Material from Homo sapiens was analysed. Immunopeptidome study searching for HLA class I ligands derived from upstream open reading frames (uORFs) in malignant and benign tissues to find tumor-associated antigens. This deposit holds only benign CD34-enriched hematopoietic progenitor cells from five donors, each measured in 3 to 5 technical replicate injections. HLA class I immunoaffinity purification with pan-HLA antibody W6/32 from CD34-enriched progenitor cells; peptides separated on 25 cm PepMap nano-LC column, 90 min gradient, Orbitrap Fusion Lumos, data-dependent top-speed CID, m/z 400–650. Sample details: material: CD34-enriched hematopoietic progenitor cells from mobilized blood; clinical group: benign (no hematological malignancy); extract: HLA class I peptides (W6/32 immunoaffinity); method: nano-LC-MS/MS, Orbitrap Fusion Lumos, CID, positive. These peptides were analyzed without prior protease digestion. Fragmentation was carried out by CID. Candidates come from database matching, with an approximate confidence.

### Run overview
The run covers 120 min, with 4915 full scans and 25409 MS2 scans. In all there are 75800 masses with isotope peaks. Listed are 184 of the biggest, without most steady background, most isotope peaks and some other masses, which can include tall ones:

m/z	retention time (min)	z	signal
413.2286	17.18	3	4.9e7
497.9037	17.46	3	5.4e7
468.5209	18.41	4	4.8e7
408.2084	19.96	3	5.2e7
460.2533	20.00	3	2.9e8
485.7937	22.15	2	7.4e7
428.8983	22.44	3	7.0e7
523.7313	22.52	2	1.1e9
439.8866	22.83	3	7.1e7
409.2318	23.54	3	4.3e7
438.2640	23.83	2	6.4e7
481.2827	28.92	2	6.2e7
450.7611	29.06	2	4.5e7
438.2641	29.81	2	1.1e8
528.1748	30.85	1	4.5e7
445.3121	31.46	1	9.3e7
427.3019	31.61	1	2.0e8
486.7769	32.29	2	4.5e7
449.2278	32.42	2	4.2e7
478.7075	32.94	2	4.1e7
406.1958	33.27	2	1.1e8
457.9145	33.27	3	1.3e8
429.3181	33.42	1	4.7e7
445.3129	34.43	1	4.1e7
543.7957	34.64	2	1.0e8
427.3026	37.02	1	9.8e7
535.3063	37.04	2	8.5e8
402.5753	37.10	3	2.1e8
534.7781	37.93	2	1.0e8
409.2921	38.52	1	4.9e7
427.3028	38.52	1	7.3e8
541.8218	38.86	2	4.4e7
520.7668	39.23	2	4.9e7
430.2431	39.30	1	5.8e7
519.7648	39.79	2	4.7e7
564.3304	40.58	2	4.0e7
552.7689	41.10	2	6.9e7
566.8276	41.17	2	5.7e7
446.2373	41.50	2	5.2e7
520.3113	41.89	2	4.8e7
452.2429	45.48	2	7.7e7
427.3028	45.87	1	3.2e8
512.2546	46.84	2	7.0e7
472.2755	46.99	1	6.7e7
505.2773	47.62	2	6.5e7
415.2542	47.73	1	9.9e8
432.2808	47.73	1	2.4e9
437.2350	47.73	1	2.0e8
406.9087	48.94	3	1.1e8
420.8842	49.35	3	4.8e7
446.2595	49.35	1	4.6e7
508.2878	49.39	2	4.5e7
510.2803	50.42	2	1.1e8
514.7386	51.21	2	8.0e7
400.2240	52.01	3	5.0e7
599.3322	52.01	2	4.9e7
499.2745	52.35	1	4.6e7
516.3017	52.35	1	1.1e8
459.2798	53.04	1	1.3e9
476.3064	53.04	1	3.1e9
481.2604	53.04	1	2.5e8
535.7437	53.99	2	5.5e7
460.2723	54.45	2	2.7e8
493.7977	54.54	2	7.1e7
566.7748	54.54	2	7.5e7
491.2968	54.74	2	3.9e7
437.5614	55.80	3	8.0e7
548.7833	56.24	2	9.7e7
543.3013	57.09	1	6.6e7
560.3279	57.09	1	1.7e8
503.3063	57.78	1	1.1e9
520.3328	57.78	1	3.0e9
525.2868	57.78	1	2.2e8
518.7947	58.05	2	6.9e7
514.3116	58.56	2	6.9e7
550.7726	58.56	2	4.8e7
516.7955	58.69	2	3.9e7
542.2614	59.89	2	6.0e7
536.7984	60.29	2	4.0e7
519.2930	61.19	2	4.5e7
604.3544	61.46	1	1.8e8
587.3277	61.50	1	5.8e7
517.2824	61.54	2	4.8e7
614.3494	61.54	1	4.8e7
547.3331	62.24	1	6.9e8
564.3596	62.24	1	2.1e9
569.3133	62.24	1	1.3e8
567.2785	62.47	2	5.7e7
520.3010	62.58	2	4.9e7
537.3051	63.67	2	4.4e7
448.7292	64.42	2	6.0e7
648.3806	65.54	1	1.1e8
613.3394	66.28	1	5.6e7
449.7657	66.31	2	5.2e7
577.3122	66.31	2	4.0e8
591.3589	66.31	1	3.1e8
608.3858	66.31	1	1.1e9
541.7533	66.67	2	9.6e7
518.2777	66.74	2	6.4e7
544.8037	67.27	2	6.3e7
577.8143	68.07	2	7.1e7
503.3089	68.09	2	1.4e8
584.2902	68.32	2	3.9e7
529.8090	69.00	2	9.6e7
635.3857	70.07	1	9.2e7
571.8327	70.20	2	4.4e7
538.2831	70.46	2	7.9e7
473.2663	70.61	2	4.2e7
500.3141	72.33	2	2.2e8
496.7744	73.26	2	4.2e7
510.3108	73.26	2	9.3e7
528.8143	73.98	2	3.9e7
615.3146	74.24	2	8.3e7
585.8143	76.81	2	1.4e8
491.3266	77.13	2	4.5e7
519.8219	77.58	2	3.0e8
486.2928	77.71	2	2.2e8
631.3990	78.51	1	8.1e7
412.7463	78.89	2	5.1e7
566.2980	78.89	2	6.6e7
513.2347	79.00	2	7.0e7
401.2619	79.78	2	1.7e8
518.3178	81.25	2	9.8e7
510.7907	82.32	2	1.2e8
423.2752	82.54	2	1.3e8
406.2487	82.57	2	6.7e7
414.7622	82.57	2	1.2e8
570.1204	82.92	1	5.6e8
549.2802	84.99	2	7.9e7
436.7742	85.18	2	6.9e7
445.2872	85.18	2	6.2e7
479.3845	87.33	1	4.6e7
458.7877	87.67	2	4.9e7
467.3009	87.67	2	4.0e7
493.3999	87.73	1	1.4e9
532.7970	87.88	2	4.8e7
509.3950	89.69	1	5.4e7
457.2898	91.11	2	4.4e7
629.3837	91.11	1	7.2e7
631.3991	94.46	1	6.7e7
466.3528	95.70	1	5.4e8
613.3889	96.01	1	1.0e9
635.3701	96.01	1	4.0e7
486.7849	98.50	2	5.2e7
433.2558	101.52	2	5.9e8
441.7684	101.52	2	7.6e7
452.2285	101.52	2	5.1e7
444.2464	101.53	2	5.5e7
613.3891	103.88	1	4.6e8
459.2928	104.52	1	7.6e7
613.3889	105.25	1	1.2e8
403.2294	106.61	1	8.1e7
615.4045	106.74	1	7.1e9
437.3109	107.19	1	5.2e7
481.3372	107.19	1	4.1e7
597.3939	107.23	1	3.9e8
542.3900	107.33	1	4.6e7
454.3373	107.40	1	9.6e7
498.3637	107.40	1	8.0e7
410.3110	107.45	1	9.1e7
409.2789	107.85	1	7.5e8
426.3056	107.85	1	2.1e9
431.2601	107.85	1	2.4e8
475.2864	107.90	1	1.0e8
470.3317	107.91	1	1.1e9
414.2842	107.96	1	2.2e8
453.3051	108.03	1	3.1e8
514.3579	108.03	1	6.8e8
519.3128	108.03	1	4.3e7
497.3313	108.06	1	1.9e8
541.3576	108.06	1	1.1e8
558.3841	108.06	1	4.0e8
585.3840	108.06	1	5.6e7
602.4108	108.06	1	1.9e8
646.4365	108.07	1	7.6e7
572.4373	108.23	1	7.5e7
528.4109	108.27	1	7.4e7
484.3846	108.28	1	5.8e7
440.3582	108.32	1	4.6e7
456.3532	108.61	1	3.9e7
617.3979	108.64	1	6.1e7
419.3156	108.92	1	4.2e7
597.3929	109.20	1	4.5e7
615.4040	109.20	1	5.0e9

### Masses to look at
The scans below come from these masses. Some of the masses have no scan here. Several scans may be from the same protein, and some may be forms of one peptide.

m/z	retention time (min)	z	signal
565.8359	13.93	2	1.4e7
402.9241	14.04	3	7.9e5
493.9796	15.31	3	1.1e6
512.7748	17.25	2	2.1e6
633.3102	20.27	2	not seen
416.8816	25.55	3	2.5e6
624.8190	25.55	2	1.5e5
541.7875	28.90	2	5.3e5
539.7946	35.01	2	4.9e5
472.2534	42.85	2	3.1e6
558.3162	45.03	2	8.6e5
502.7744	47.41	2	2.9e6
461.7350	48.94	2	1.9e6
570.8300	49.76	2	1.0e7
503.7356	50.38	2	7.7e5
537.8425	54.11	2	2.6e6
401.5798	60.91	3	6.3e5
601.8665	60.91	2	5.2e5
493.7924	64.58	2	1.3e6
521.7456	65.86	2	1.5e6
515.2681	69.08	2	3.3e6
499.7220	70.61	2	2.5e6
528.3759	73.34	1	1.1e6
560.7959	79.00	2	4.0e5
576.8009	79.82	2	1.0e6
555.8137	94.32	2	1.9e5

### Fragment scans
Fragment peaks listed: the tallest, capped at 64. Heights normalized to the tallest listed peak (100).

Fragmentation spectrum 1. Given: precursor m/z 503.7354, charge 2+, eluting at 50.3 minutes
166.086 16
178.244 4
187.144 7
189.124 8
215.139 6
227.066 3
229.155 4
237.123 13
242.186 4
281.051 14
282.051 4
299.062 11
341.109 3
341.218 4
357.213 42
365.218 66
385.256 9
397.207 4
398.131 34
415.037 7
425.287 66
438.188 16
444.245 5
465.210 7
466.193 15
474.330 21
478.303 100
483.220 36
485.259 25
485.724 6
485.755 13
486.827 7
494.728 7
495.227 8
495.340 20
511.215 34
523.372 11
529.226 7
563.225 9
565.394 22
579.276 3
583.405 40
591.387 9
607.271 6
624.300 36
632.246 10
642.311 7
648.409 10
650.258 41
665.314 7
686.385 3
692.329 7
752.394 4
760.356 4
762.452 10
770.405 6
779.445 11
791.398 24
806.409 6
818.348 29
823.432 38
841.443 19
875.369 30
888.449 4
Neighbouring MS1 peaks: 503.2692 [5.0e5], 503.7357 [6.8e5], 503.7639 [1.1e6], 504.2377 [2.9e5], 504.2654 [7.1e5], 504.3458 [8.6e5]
Putative peptide: HFDYSPAGL
Match confidence: very strong
Source protein: Headcase protein homolog (HECA, Q9UBI9)
Identified fragments:
y2: 189.12
y4: 357.21
y5: 444.25
b4: 563.23
b5: 650.26
b7: 818.35
b8: 875.37
b8++: 438.19
b5-H2O: 632.25
precursor-H2O++: 494.73
precursor-NH3++: 495.23
Probable co-eluting peptide: EDNGIIKAF [z=2] - y1 166.09, y2 237.12, y3 365.22, y4 478.30, b5 529.23, y5 591.39, b6 642.31, y6 648.41, y7 762.45, b7 770.41, b8 841.44

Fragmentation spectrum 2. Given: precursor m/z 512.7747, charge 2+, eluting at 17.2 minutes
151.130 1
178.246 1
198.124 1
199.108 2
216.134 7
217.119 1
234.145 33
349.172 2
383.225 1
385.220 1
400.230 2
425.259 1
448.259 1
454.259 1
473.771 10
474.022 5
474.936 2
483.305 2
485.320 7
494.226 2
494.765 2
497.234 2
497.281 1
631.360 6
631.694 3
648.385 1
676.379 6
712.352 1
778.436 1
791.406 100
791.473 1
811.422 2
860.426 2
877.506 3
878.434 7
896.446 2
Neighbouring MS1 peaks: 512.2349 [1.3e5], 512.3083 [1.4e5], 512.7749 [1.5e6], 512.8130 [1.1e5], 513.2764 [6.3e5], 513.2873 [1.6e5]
Putative peptide: GRVSIYDSK
Match confidence: very strong
Source protein: Double-stranded RNA-specific adenosine deaminase (ADAR, P55265)
Identified fragments:
y2: 234.15
y3: 349.17
y6: 712.35
y7: 811.42
b4: 400.23
b6: 676.38
b7: 791.41
b8: 878.43
y2-H2O: 216.13
y2-NH3: 217.12
y4-H2O: 494.23
b8-H2O: 860.43
a6: 648.39

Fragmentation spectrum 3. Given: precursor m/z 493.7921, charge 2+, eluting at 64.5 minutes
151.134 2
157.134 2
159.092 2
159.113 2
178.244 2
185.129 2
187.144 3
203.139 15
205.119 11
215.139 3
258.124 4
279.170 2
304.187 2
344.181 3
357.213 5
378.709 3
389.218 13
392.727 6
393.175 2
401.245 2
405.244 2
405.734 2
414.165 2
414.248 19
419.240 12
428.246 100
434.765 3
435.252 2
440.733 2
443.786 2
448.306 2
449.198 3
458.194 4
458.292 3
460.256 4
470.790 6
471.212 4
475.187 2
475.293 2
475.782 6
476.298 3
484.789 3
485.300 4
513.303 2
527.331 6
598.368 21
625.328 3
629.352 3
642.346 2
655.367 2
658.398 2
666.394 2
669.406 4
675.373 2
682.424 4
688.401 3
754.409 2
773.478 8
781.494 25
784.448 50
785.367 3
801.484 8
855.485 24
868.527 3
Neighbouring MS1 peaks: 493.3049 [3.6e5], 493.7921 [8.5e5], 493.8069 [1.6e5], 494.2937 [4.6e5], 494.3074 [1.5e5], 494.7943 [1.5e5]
Putative peptide: GRVTLAWAL
Match confidence: very strong
Source protein: Mitochondrial sodium/calcium exchanger protein (SLC8B1, Q6J4K2)
Identified fragments:
y2: 203.14
y3: 389.22
y4: 460.26
b4: 414.25
b5: 527.33
b6: 598.37
b7: 784.45
b7++: 392.73
b8: 855.49
b8++: 428.25
b8-H2O++: 419.24
precursor-H2O++: 484.79
TL-CO internal: 187.14
TL internal: 215.14
AW internal: 258.12
imm(W): 159.09
Probable co-eluting peptide: ALLDRIVSV [z=2] - b2 185.13, y2 205.12, y3 304.19, b6 682.42, y6 688.40, b7 781.49, y7 801.48, b8 868.53

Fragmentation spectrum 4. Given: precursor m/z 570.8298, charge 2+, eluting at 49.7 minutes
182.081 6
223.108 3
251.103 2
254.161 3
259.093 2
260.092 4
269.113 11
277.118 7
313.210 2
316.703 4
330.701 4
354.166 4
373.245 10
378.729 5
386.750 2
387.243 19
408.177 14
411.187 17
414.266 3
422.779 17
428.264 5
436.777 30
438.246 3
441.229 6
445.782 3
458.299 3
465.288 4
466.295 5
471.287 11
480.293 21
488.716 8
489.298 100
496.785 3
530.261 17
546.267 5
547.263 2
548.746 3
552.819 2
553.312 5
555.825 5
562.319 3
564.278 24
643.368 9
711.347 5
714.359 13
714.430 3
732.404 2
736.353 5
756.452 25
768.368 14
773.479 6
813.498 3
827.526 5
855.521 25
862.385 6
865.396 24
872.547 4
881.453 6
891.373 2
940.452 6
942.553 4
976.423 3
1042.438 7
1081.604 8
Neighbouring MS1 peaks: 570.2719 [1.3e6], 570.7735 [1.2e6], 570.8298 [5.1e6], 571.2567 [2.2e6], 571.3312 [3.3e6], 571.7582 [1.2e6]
Putative peptide: RRLSFLVSY
Match confidence: very strong
Source protein: Glutamine--tRNA ligase (QARS1, P47897)
Identified fragments:
y1: 182.08
y2: 269.11
b2: 313.21
b5++: 330.70
b6: 773.48
b6++: 387.24
b7: 872.55
b7++: 436.78
b8++: 480.29
y2-H2O: 251.10
b5-NH3: 643.37
b6-NH3: 756.45
b6-NH3++: 378.73
b7-NH3: 855.52
b7-NH3++: 428.26
b8-NH3: 942.55
b8-H2O++: 471.29
precursor-NH3++: 562.32

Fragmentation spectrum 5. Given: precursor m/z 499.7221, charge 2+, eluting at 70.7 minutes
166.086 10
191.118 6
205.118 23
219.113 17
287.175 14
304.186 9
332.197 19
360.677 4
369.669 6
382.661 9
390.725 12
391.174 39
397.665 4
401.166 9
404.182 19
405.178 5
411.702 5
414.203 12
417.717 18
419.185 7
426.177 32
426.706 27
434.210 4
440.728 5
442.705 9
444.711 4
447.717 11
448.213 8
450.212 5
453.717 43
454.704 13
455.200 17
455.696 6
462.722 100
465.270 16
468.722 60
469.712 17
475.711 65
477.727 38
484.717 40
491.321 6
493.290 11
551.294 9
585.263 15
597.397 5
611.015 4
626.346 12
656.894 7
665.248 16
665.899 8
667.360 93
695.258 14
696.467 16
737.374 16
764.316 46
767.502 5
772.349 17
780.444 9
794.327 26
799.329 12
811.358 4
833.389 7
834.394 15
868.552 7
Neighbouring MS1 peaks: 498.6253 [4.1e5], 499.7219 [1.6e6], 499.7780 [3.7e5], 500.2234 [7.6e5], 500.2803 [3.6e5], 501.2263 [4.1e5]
Putative peptide: no confident match

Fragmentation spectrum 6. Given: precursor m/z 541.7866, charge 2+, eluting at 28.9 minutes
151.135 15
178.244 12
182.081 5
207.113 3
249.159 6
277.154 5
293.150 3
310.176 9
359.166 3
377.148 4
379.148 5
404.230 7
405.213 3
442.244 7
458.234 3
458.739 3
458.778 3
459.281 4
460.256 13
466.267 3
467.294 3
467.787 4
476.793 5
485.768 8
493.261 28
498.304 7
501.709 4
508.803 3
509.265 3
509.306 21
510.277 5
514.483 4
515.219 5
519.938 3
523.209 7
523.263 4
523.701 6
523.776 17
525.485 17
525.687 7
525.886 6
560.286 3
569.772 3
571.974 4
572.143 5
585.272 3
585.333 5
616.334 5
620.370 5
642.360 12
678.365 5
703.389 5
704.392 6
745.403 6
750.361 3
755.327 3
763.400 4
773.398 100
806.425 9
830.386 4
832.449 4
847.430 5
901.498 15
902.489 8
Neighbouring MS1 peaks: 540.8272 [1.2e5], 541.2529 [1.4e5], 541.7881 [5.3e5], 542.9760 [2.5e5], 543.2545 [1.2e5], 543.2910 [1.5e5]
Putative peptide: REIVSGMKY
Match confidence: very strong
Source protein: Rho GDP-dissociation inhibitor 1 (ARHGDIA, P52565)
Identified fragments:
y1: 182.08
y2: 310.18
y5: 585.27
b4: 498.30
b5: 585.33
b6: 642.36
b7: 773.40
b8: 901.50
y2-NH3: 293.15
b8-H2O++: 442.24
a7: 745.40

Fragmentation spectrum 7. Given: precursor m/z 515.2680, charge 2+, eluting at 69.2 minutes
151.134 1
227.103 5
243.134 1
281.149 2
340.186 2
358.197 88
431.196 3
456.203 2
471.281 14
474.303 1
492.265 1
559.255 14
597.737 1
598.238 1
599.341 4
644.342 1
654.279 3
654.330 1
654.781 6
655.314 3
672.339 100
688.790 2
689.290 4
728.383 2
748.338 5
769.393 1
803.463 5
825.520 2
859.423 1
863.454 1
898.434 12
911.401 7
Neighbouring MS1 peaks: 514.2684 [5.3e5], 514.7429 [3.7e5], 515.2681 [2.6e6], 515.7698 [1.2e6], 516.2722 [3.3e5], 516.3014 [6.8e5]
Putative peptide: AVMEQIPEI
Match confidence: very strong
Source protein: Exportin-5 (XPO5, Q9HAV4)
Identified fragments:
y3: 358.20
y4: 471.28
y5: 599.34
y6: 728.38
y7: 859.42
b4: 431.20
b5: 559.26
b6: 672.34
b7: 769.39
b8: 898.43
y2-H2O: 243.13
y3-H2O: 340.19
b6-H2O: 654.33
b6-NH3: 655.31
a6: 644.34
PE internal: 227.10

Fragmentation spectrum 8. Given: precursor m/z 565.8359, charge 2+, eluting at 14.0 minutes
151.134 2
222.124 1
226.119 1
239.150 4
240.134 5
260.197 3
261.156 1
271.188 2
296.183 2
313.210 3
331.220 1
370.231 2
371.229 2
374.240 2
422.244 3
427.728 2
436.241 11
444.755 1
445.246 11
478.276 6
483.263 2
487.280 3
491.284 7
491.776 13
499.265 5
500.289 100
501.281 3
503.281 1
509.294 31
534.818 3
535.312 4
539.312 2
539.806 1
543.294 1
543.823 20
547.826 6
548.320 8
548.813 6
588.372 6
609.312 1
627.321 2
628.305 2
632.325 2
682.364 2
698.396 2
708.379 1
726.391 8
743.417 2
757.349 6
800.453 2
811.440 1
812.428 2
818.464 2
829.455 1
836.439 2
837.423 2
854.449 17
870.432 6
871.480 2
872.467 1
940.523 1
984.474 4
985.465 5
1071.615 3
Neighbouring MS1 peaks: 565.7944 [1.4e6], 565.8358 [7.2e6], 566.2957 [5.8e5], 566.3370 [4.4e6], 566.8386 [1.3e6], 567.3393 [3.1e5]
Putative peptide: RRTETVQKL
Match confidence: very strong
Source protein: Chloride intracellular channel protein 1 (CLIC1, O00299)
Identified fragments:
y2: 260.20
y5: 588.37
y7: 818.46
b2: 313.21
b6: 743.42
b7: 871.48
b7++: 436.24
b8++: 500.29
y3-NH3: 371.23
y7-H2O: 800.45
b2-NH3: 296.18
b5-NH3: 627.32
b6-NH3: 726.39
b7-NH3: 854.45
b7-NH3++: 427.73
b8-H2O++: 491.28
b8-NH3++: 491.78
Probable co-eluting peptide: IRNDEELNK [z=2] - y2 261.16, y3 374.24, b4 499.27, y4 503.28, b5 628.31, y5 632.33, b6 757.35, b7 870.43, b8 984.47

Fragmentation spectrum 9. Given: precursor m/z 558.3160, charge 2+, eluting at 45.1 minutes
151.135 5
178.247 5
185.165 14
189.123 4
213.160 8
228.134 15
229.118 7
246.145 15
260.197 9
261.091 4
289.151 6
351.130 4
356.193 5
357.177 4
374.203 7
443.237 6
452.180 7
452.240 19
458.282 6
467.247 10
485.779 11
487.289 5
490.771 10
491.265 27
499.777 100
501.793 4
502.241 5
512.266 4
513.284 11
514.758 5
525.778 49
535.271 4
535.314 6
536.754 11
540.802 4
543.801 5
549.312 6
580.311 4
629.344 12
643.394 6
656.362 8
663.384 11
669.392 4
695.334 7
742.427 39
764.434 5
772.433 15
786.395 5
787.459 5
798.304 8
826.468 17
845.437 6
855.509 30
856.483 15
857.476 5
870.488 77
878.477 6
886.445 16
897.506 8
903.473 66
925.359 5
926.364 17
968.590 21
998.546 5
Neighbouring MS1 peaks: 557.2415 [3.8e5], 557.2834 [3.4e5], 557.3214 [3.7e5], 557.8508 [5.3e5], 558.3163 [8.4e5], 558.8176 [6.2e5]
Putative peptide: VIMERLQQV
Match confidence: very strong
Source protein: Importin subunit beta-1 (KPNB1, Q14974)
Identified fragments:
y2: 246.15
y3: 374.20
y4: 487.29
y5: 643.39
y6: 772.43
y7: 903.47
y7++: 452.24
b2: 213.16
b5: 629.34
b6: 742.43
b7: 870.49
b8: 998.55
b8++: 499.78
y2-H2O: 228.13
y2-NH3: 229.12
y3-H2O: 356.19
y3-NH3: 357.18
y7-NH3: 886.45
y7-H2O++: 443.24
b8-H2O++: 490.77
b8-NH3++: 491.27
a2: 185.17
precursor-H2O++: 549.31
ME internal: 261.09
Probable co-eluting peptide: GLVDEKALAQA [z=2] - y3 289.15, b8 826.47, y8 845.44, b9 897.51

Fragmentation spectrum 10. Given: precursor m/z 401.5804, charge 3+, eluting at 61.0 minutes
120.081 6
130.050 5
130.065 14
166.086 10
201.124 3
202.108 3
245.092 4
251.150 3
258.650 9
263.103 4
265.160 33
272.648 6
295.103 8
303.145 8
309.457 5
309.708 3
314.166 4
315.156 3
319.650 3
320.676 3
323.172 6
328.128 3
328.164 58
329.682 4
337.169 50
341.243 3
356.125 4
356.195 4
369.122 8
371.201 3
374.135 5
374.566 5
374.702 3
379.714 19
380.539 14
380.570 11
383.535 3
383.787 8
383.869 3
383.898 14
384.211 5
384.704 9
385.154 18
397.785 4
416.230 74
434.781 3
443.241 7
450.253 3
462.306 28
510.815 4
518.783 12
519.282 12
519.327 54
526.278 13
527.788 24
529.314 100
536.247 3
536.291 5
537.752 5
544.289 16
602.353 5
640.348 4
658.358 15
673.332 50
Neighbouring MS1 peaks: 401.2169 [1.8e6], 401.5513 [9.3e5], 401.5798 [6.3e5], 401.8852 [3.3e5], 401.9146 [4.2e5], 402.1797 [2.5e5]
Putative peptide: KRILGLLENF
Match confidence: strong
Source protein: Beta-catenin-like protein 1 (CTNNBL1, Q8WYA6)
Identified fragments:
y1: 166.09
b6++: 341.24
b7++: 397.79
b8++: 462.31
b9++: 519.33
y2-NH3: 263.10
b9-NH3++: 510.82
imm(F): 120.08
Probable co-eluting peptide: KQWTEILHF [z=3] - y2 303.15, y3 416.23, b3 443.24, y4 529.31, b4 544.29, y5 658.36, b5 673.33

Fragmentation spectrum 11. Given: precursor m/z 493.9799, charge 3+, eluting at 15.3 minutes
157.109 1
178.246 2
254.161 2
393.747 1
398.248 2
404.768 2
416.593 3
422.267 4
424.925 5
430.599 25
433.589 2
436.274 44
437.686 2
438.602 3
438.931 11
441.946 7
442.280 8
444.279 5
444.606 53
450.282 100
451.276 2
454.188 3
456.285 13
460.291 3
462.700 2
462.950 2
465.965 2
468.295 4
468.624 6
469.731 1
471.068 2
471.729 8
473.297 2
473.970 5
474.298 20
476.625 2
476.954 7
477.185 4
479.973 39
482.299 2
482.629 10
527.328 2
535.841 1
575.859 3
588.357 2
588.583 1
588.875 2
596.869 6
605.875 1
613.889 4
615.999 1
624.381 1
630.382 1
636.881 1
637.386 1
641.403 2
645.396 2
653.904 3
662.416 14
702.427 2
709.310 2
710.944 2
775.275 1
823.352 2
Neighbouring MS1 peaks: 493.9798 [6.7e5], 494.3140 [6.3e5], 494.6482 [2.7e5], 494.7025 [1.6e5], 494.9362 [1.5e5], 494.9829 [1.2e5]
Putative peptide: RPRGVKRRWRL
Match confidence: strong
Source protein: Small ribosomal subunit protein uS14m (MRPS14, O60783)
Identified fragments:
y4: 630.38
y5++: 393.75
y8++: 535.84
y9++: 613.89
y10++: 662.42
y10+++: 441.95
b2: 254.16
b9++: 596.87
y8-NH3++: 527.33
y10-NH3++: 653.90
b9-NH3++: 588.36
y10+++ iso1: 442.28

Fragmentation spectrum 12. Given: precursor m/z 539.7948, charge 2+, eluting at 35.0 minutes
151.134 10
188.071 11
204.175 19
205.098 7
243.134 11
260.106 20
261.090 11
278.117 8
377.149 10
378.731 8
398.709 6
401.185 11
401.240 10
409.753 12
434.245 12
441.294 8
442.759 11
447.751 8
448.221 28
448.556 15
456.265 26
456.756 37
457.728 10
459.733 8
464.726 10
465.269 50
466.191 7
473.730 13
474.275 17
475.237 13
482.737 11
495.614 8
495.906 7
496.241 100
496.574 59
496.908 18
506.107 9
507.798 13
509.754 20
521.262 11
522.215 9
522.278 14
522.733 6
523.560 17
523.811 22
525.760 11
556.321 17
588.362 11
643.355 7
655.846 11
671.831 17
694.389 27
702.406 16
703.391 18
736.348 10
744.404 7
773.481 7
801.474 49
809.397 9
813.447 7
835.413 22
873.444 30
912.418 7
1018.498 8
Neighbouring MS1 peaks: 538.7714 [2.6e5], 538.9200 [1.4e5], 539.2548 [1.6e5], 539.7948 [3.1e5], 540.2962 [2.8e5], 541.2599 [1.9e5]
Putative peptide: KRGVFNVQM
Match confidence: very strong
Source protein: Eukaryotic translation initiation factor 2 subunit 1 (EIF2S1, P05198)
Identified fragments:
y2: 278.12
b4: 441.29
b5: 588.36
b6: 702.41
b7: 801.47
b7++: 401.24
b8++: 465.27
y2-H2O: 260.11
y2-NH3: 261.09
b8-H2O++: 456.27
b8-NH3++: 456.76
a7: 773.48

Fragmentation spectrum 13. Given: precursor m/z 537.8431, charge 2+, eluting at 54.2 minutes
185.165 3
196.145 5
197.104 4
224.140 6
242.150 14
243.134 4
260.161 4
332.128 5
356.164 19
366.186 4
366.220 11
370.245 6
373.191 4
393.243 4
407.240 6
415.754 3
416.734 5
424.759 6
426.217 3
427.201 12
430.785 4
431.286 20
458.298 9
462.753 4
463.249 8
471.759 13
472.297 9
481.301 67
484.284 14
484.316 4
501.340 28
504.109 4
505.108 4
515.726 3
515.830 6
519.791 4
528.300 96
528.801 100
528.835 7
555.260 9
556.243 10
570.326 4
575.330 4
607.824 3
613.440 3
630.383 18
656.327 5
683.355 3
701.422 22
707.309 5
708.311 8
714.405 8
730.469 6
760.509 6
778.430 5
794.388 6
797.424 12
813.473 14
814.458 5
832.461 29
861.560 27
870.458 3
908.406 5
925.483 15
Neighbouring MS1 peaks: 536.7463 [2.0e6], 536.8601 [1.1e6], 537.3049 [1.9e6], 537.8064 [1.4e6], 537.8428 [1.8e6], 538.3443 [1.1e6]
Putative peptide: GRTFLRVLL
Match confidence: weak
Other candidates: GRTFLRVLI, weak
Source protein: Inositol 1,4,5-trisphosphate-gated calcium channel ITPR1 (ITPR1, Q14643) (or a close relative)
Identified fragments for the first candidate:
y5: 613.44
y6: 760.51
y7: 861.56
y7++: 431.29
b5: 575.33
b6++: 366.22
b7++: 415.75
b8++: 472.30
b2-NH3: 197.10
b6-NH3: 714.41
b7-NH3: 813.47
b7-NH3++: 407.24
precursor-H2O++: 528.84

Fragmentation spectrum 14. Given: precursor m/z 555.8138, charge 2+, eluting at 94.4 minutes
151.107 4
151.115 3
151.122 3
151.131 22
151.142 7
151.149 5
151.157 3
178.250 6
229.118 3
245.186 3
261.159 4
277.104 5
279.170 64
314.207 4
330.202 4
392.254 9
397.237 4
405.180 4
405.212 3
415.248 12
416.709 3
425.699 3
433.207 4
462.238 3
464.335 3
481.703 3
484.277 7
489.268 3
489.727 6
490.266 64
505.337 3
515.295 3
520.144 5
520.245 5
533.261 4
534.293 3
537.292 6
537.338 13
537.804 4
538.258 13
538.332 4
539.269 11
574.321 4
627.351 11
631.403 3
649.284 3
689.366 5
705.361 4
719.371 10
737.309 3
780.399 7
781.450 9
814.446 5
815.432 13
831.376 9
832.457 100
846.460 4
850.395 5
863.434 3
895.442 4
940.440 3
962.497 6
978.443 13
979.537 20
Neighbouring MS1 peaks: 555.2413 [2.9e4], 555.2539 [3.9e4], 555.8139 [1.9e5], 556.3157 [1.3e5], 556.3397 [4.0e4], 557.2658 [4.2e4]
Putative peptide: QLYNSLIFL
Match confidence: strong
Other candidates: ANSYLGLLFL, very weak
Source protein: E3 ubiquitin-protein ligase RNFT2 (RNFT2, Q96EX2)
Identified fragments for the first candidate:
y2: 279.17
y3: 392.25
y4: 505.34
b3: 405.21
b6: 719.37
b7: 832.46
y2-H2O: 261.16
b7-H2O: 814.45
b7-NH3: 815.43
b8-NH3: 962.50
SLI internal: 314.21

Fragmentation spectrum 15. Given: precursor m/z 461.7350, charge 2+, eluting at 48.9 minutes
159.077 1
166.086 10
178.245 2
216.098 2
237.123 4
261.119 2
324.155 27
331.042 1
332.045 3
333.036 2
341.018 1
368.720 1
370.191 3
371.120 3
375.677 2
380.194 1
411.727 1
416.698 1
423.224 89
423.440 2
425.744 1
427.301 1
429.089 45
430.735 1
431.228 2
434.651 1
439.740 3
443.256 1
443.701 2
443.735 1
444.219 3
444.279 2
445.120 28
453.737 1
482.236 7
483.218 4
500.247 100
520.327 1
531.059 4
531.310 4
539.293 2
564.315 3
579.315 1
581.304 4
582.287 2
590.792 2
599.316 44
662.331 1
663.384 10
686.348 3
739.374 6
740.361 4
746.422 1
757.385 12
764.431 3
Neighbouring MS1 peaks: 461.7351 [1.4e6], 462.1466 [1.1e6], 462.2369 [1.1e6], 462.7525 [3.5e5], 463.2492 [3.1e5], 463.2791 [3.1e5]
Putative peptide: NTQGVVSAF
Match confidence: very strong
Source protein: ATP synthase peripheral stalk subunit OSCP, mitochondrial (ATP5PO, P48047)
Identified fragments:
y1: 166.09
y2: 237.12
y3: 324.16
y4: 423.22
y6: 579.32
b2: 216.10
b5: 500.25
b6: 599.32
b7: 686.35
b8: 757.39
b5-H2O: 482.24
b5-NH3: 483.22
b6-H2O: 581.30
b6-NH3: 582.29
b8-H2O: 739.37
b8-NH3: 740.36
SA internal: 159.08

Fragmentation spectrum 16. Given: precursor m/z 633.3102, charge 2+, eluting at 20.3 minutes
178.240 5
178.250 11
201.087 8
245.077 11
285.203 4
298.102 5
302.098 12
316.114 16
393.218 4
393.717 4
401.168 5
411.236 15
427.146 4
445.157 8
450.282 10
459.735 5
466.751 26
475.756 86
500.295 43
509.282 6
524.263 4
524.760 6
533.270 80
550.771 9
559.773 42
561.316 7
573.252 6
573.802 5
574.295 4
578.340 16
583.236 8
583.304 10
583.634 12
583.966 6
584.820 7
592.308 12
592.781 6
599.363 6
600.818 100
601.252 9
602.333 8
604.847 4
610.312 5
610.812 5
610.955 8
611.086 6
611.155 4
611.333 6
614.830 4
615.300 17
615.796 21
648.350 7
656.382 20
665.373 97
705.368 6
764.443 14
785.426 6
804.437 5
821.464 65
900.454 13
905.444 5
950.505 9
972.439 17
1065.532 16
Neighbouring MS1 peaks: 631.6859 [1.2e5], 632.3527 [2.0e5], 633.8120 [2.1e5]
Putative peptide: AEDEGVSQRKF
Match confidence: very strong
Source protein: Chloride intracellular channel protein 1 (CLIC1, O00299)
Identified fragments:
y3: 450.28
y4: 578.34
y5: 665.37
y6: 764.44
y7: 821.46
y7++: 411.24
y8: 950.51
y8++: 475.76
y9: 1065.53
y9++: 533.27
b2: 201.09
b3: 316.11
b4: 445.16
b6: 601.25
b9: 972.44
b10++: 550.77
y4-NH3: 561.32
y5-NH3: 648.35
y7-NH3: 804.44
y8-H2O++: 466.75
y9-H2O++: 524.26
y9-NH3++: 524.76
b3-H2O: 298.10
b4-H2O: 427.15
b6-H2O: 583.24
a6: 573.25
ED internal: 245.08
RK internal: 285.20
DEG internal: 302.10
DEGV internal: 401.17
SQRK internal: 500.30

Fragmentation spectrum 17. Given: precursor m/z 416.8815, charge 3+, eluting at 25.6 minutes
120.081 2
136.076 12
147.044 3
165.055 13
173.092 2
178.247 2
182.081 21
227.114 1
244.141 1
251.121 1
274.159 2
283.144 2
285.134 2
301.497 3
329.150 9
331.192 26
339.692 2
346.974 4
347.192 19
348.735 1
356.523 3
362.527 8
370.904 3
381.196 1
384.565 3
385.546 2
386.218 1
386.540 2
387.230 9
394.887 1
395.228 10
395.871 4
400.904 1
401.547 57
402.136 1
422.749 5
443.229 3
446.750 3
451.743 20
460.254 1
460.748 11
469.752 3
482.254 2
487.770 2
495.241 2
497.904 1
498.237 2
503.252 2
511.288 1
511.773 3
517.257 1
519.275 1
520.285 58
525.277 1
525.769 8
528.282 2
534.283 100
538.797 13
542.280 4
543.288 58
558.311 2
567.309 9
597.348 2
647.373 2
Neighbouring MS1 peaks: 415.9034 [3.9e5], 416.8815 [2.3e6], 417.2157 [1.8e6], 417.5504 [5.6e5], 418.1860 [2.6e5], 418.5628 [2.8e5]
Putative peptide: SRFRNKMFY
Match confidence: very strong
Source protein: Diacylglycerol kinase zeta (DGKZ, Q13574) (or a close relative)
Identified fragments:
y1: 182.08
y2: 329.15
y7++: 503.25
b2: 244.14
b4++: 274.16
b6++: 395.23
b7++: 460.75
b8++: 534.28
b2-NH3: 227.11
b7-H2O++: 451.74
b8-H2O++: 525.28
b8-NH3++: 525.77
imm(F): 120.08
imm(Y): 136.08

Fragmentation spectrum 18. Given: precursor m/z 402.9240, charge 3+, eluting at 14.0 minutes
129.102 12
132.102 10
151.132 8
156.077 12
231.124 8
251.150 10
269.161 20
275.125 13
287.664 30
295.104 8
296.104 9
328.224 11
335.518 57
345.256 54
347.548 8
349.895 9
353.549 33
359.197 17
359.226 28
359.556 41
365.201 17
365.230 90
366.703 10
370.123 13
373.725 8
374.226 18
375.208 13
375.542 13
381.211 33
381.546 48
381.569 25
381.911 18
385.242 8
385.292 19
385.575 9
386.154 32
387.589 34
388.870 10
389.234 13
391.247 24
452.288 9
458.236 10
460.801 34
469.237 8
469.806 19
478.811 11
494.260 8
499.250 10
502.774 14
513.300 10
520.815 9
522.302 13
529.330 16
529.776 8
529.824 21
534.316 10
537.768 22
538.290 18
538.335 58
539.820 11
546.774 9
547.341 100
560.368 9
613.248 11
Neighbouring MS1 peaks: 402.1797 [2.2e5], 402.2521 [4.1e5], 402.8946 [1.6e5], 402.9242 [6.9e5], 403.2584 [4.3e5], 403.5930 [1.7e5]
Putative peptide: KRFKLKHHL
Match confidence: very strong
Source protein: Zinc finger and BTB domain-containing protein 9 (ZBTB9, Q96C00)
Identified fragments:
y1: 132.10
y2: 269.16
y4: 534.32
b4: 560.37
b7++: 469.81
b8++: 538.34
y2-H2O: 251.15
b5-H2O++: 328.22
b7-H2O++: 460.80
b8-H2O++: 529.33
b8-NH3++: 529.82

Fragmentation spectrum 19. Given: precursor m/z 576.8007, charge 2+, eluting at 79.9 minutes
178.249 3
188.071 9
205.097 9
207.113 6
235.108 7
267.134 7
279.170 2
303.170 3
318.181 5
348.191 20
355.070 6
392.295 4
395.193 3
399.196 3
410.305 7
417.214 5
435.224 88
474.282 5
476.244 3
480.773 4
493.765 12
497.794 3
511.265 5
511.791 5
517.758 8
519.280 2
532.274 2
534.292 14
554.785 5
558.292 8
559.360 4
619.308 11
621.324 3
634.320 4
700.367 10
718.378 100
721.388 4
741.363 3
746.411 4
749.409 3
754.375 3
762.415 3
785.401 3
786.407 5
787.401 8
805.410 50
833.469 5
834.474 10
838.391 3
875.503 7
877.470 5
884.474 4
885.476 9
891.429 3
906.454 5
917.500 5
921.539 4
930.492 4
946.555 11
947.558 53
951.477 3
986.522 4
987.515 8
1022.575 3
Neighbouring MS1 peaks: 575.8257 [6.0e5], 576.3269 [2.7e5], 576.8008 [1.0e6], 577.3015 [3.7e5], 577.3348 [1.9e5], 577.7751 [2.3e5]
Putative peptide: SFIPSSVPATF
Match confidence: very strong
Source protein: AP-2 complex subunit beta (AP2B1, P63010)
Identified fragments:
y2: 267.13
y4: 435.22
y5: 534.29
y6: 621.32
y8: 805.41
b2: 235.11
b3: 348.19
b5: 532.27
b6: 619.31
b7: 718.38
b10: 987.52
y4-H2O: 417.21
y8-H2O: 787.40
b7-H2O: 700.37
a2: 207.11

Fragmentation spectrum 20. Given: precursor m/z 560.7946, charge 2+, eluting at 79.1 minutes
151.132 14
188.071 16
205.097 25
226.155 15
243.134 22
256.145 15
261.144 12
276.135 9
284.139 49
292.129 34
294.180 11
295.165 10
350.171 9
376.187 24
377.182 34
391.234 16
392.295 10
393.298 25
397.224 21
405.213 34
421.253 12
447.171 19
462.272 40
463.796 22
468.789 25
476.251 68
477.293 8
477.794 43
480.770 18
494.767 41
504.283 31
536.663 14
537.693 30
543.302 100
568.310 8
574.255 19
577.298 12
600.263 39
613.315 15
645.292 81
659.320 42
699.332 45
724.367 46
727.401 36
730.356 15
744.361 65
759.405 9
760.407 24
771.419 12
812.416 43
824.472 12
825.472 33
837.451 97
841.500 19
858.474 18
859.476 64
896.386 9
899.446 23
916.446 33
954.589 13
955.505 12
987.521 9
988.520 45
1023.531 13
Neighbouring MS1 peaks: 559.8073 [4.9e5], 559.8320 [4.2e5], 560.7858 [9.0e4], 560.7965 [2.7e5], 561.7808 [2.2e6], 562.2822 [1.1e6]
Putative peptide: PWLFDAPKF
Match confidence: very strong
Source protein: Uridine diphosphate glucose pyrophosphatase NUDT22 (NUDT22, Q9BRQ3)
Identified fragments:
y2: 294.18
y3: 391.23
y4: 462.27
y5: 577.30
y6: 724.37
y7: 837.45
y8: 1023.53
b2: 284.14
b3: 397.22
b5: 659.32
b6: 730.36
b8: 955.51
a2: 256.15
LFD internal: 376.19

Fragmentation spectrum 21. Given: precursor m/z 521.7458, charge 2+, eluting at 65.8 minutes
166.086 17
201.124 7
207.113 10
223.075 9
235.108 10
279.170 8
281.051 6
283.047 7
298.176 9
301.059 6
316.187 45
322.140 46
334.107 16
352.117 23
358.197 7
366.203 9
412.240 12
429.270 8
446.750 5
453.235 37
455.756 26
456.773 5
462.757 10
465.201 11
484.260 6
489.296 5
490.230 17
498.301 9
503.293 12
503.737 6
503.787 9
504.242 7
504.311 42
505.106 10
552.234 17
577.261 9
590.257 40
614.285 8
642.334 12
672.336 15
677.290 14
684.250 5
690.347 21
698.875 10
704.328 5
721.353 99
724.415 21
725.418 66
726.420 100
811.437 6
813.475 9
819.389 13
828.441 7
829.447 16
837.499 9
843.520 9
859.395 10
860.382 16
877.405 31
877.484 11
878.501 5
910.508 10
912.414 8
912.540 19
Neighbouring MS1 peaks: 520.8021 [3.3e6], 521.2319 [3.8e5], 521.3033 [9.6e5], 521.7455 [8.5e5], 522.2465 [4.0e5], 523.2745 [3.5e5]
Putative peptide: SFSPGNSSLF
Match confidence: very strong
Source protein: Nuclear pore complex protein Nup50 (NUP50, Q9UKX7)
Identified fragments:
y1: 166.09
y2: 279.17
y3: 366.20
y4: 453.24
y7: 721.35
b2: 235.11
b3: 322.14
b6: 590.26
b7: 677.29
b9: 877.41
y7-NH3: 704.33
b9-H2O: 859.40
b9-NH3: 860.38
a2: 207.11
Probable co-eluting peptide: NFDLSIEGM(ox) [z=2] - y2 223.08, y3 352.12, y4 465.20, b4 490.23, y5 552.23, b5 577.26, b6 690.35, b7 819.39

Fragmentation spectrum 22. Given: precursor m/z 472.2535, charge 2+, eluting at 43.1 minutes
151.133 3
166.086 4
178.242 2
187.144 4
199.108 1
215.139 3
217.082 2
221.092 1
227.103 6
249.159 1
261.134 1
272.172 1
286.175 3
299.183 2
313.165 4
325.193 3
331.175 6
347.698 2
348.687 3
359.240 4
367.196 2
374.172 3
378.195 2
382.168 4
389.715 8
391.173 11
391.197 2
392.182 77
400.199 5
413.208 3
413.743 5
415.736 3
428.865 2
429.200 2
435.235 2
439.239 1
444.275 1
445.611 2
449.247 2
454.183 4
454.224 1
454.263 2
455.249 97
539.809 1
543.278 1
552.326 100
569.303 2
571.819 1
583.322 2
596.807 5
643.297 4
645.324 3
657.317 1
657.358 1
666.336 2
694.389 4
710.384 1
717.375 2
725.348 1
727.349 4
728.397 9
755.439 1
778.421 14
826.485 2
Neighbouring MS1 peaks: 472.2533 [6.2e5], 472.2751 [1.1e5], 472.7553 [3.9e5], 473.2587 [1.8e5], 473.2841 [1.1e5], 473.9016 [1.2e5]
Putative peptide: ARAPGVPEF
Match confidence: very strong
Source protein: MLX-interacting protein (MLXIP, Q9HAP2)
Identified fragments:
y1: 166.09
y3: 392.18
y6: 645.32
b3: 299.18
b6: 552.33
b7++: 325.19
b8: 778.42
b8++: 389.72
y3-H2O: 374.17
PE-CO internal: 199.11
PE internal: 227.10

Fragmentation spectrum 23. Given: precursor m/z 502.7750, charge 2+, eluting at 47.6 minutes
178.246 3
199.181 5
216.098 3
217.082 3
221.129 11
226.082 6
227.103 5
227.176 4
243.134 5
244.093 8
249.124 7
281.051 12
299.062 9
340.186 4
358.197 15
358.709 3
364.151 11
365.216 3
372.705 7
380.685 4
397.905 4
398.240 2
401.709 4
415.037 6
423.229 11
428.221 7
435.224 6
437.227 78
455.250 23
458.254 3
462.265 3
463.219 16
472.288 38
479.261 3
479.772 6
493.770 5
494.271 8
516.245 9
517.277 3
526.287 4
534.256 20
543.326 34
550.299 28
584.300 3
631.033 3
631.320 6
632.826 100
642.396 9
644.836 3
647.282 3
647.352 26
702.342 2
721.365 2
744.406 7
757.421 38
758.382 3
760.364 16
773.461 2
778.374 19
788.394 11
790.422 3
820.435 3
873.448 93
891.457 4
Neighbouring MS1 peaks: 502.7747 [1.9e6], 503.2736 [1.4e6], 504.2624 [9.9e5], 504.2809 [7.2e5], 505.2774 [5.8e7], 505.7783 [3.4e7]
Putative peptide: LLDHAPPEI
Match confidence: very strong
Source protein: Diacylglycerol kinase zeta (DGKZ, Q13574)
Identified fragments:
y3: 358.20
y4: 455.25
y5: 526.29
y7: 778.37
y8: 891.46
b2: 227.18
b4: 479.26
b5: 550.30
b6: 647.35
b7: 744.41
b7++: 372.71
b8: 873.45
b8++: 437.23
y2-H2O: 243.13
y3-H2O: 340.19
y7-H2O: 760.36
y7-H2O++: 380.69
b8-H2O++: 428.22
a2: 199.18
precursor-H2O++: 493.77
PE internal: 227.10
Probable co-eluting peptide: TFDVAPSRL [z=2] - b2 249.12, b3 364.15, b4 463.22, y4 472.29, b5 534.26, y5 543.33, y6 642.40, y7 757.42

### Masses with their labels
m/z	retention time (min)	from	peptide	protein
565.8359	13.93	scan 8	RRTETVQKL	CLIC1
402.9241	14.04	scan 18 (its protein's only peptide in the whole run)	KRFKLKHHL	ZBTB9 (rests on one peptide)
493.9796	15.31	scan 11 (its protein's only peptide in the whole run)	RPRGVKRRWRL	MRPS14 (rests on one peptide)
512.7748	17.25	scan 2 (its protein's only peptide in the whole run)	GRVSIYDSK	ADAR (rests on one peptide)
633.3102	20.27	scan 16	AEDEGVSQRKF	CLIC1
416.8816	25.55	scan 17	SRFRNKMFY	DGKZ (or a close relative)
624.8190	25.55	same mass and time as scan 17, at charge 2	SRFRNKMFY	DGKZ (or a close relative)
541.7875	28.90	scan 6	REIVSGMKY	ARHGDIA
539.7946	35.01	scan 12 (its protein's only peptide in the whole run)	KRGVFNVQM	EIF2S1 (rests on one peptide)
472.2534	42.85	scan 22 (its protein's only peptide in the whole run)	ARAPGVPEF	MLXIP (rests on one peptide)
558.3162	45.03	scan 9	VIMERLQQV	KPNB1
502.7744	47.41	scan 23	LLDHAPPEI	DGKZ
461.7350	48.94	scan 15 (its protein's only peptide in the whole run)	NTQGVVSAF	ATP5PO (rests on one peptide)
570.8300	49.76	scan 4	RRLSFLVSY	QARS1
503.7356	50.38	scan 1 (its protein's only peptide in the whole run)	HFDYSPAGL	HECA (rests on one peptide)
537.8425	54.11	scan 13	GRTFLRVLL (I or L uncertain)	ITPR1 (or a close relative)
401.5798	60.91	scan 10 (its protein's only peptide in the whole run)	KRILGLLENF	CTNNBL1 (rests on one peptide)
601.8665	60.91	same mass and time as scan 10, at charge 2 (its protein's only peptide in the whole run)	KRILGLLENF	CTNNBL1 (rests on one peptide)
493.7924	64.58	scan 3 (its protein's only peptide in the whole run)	GRVTLAWAL	SLC8B1 (rests on one peptide)
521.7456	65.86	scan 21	SFSPGNSSLF	NUP50
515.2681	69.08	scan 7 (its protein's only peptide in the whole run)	AVMEQIPEI	XPO5 (rests on one peptide)
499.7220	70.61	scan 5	no label	-
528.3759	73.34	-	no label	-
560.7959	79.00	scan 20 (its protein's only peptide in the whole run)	PWLFDAPKF	NUDT22 (rests on one peptide)
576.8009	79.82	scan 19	SFIPSSVPATF	AP2B1
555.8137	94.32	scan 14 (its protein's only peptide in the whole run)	QLYNSLIFL	RNFT2 (rests on one peptide)

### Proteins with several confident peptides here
- Scans 8 and 16: 2 peptides of Chloride intracellular channel protein 1 (CLIC1, O00299). These scans cover residues 50-58 and 157-167 of its 241 residues.
- Scans 17 and 23: 2 peptides of Diacylglycerol kinase zeta (DGKZ, Q13574). These scans cover residues 476-484 and 842-850 of its 928 residues. 1 of the peptides could also come from a close relative.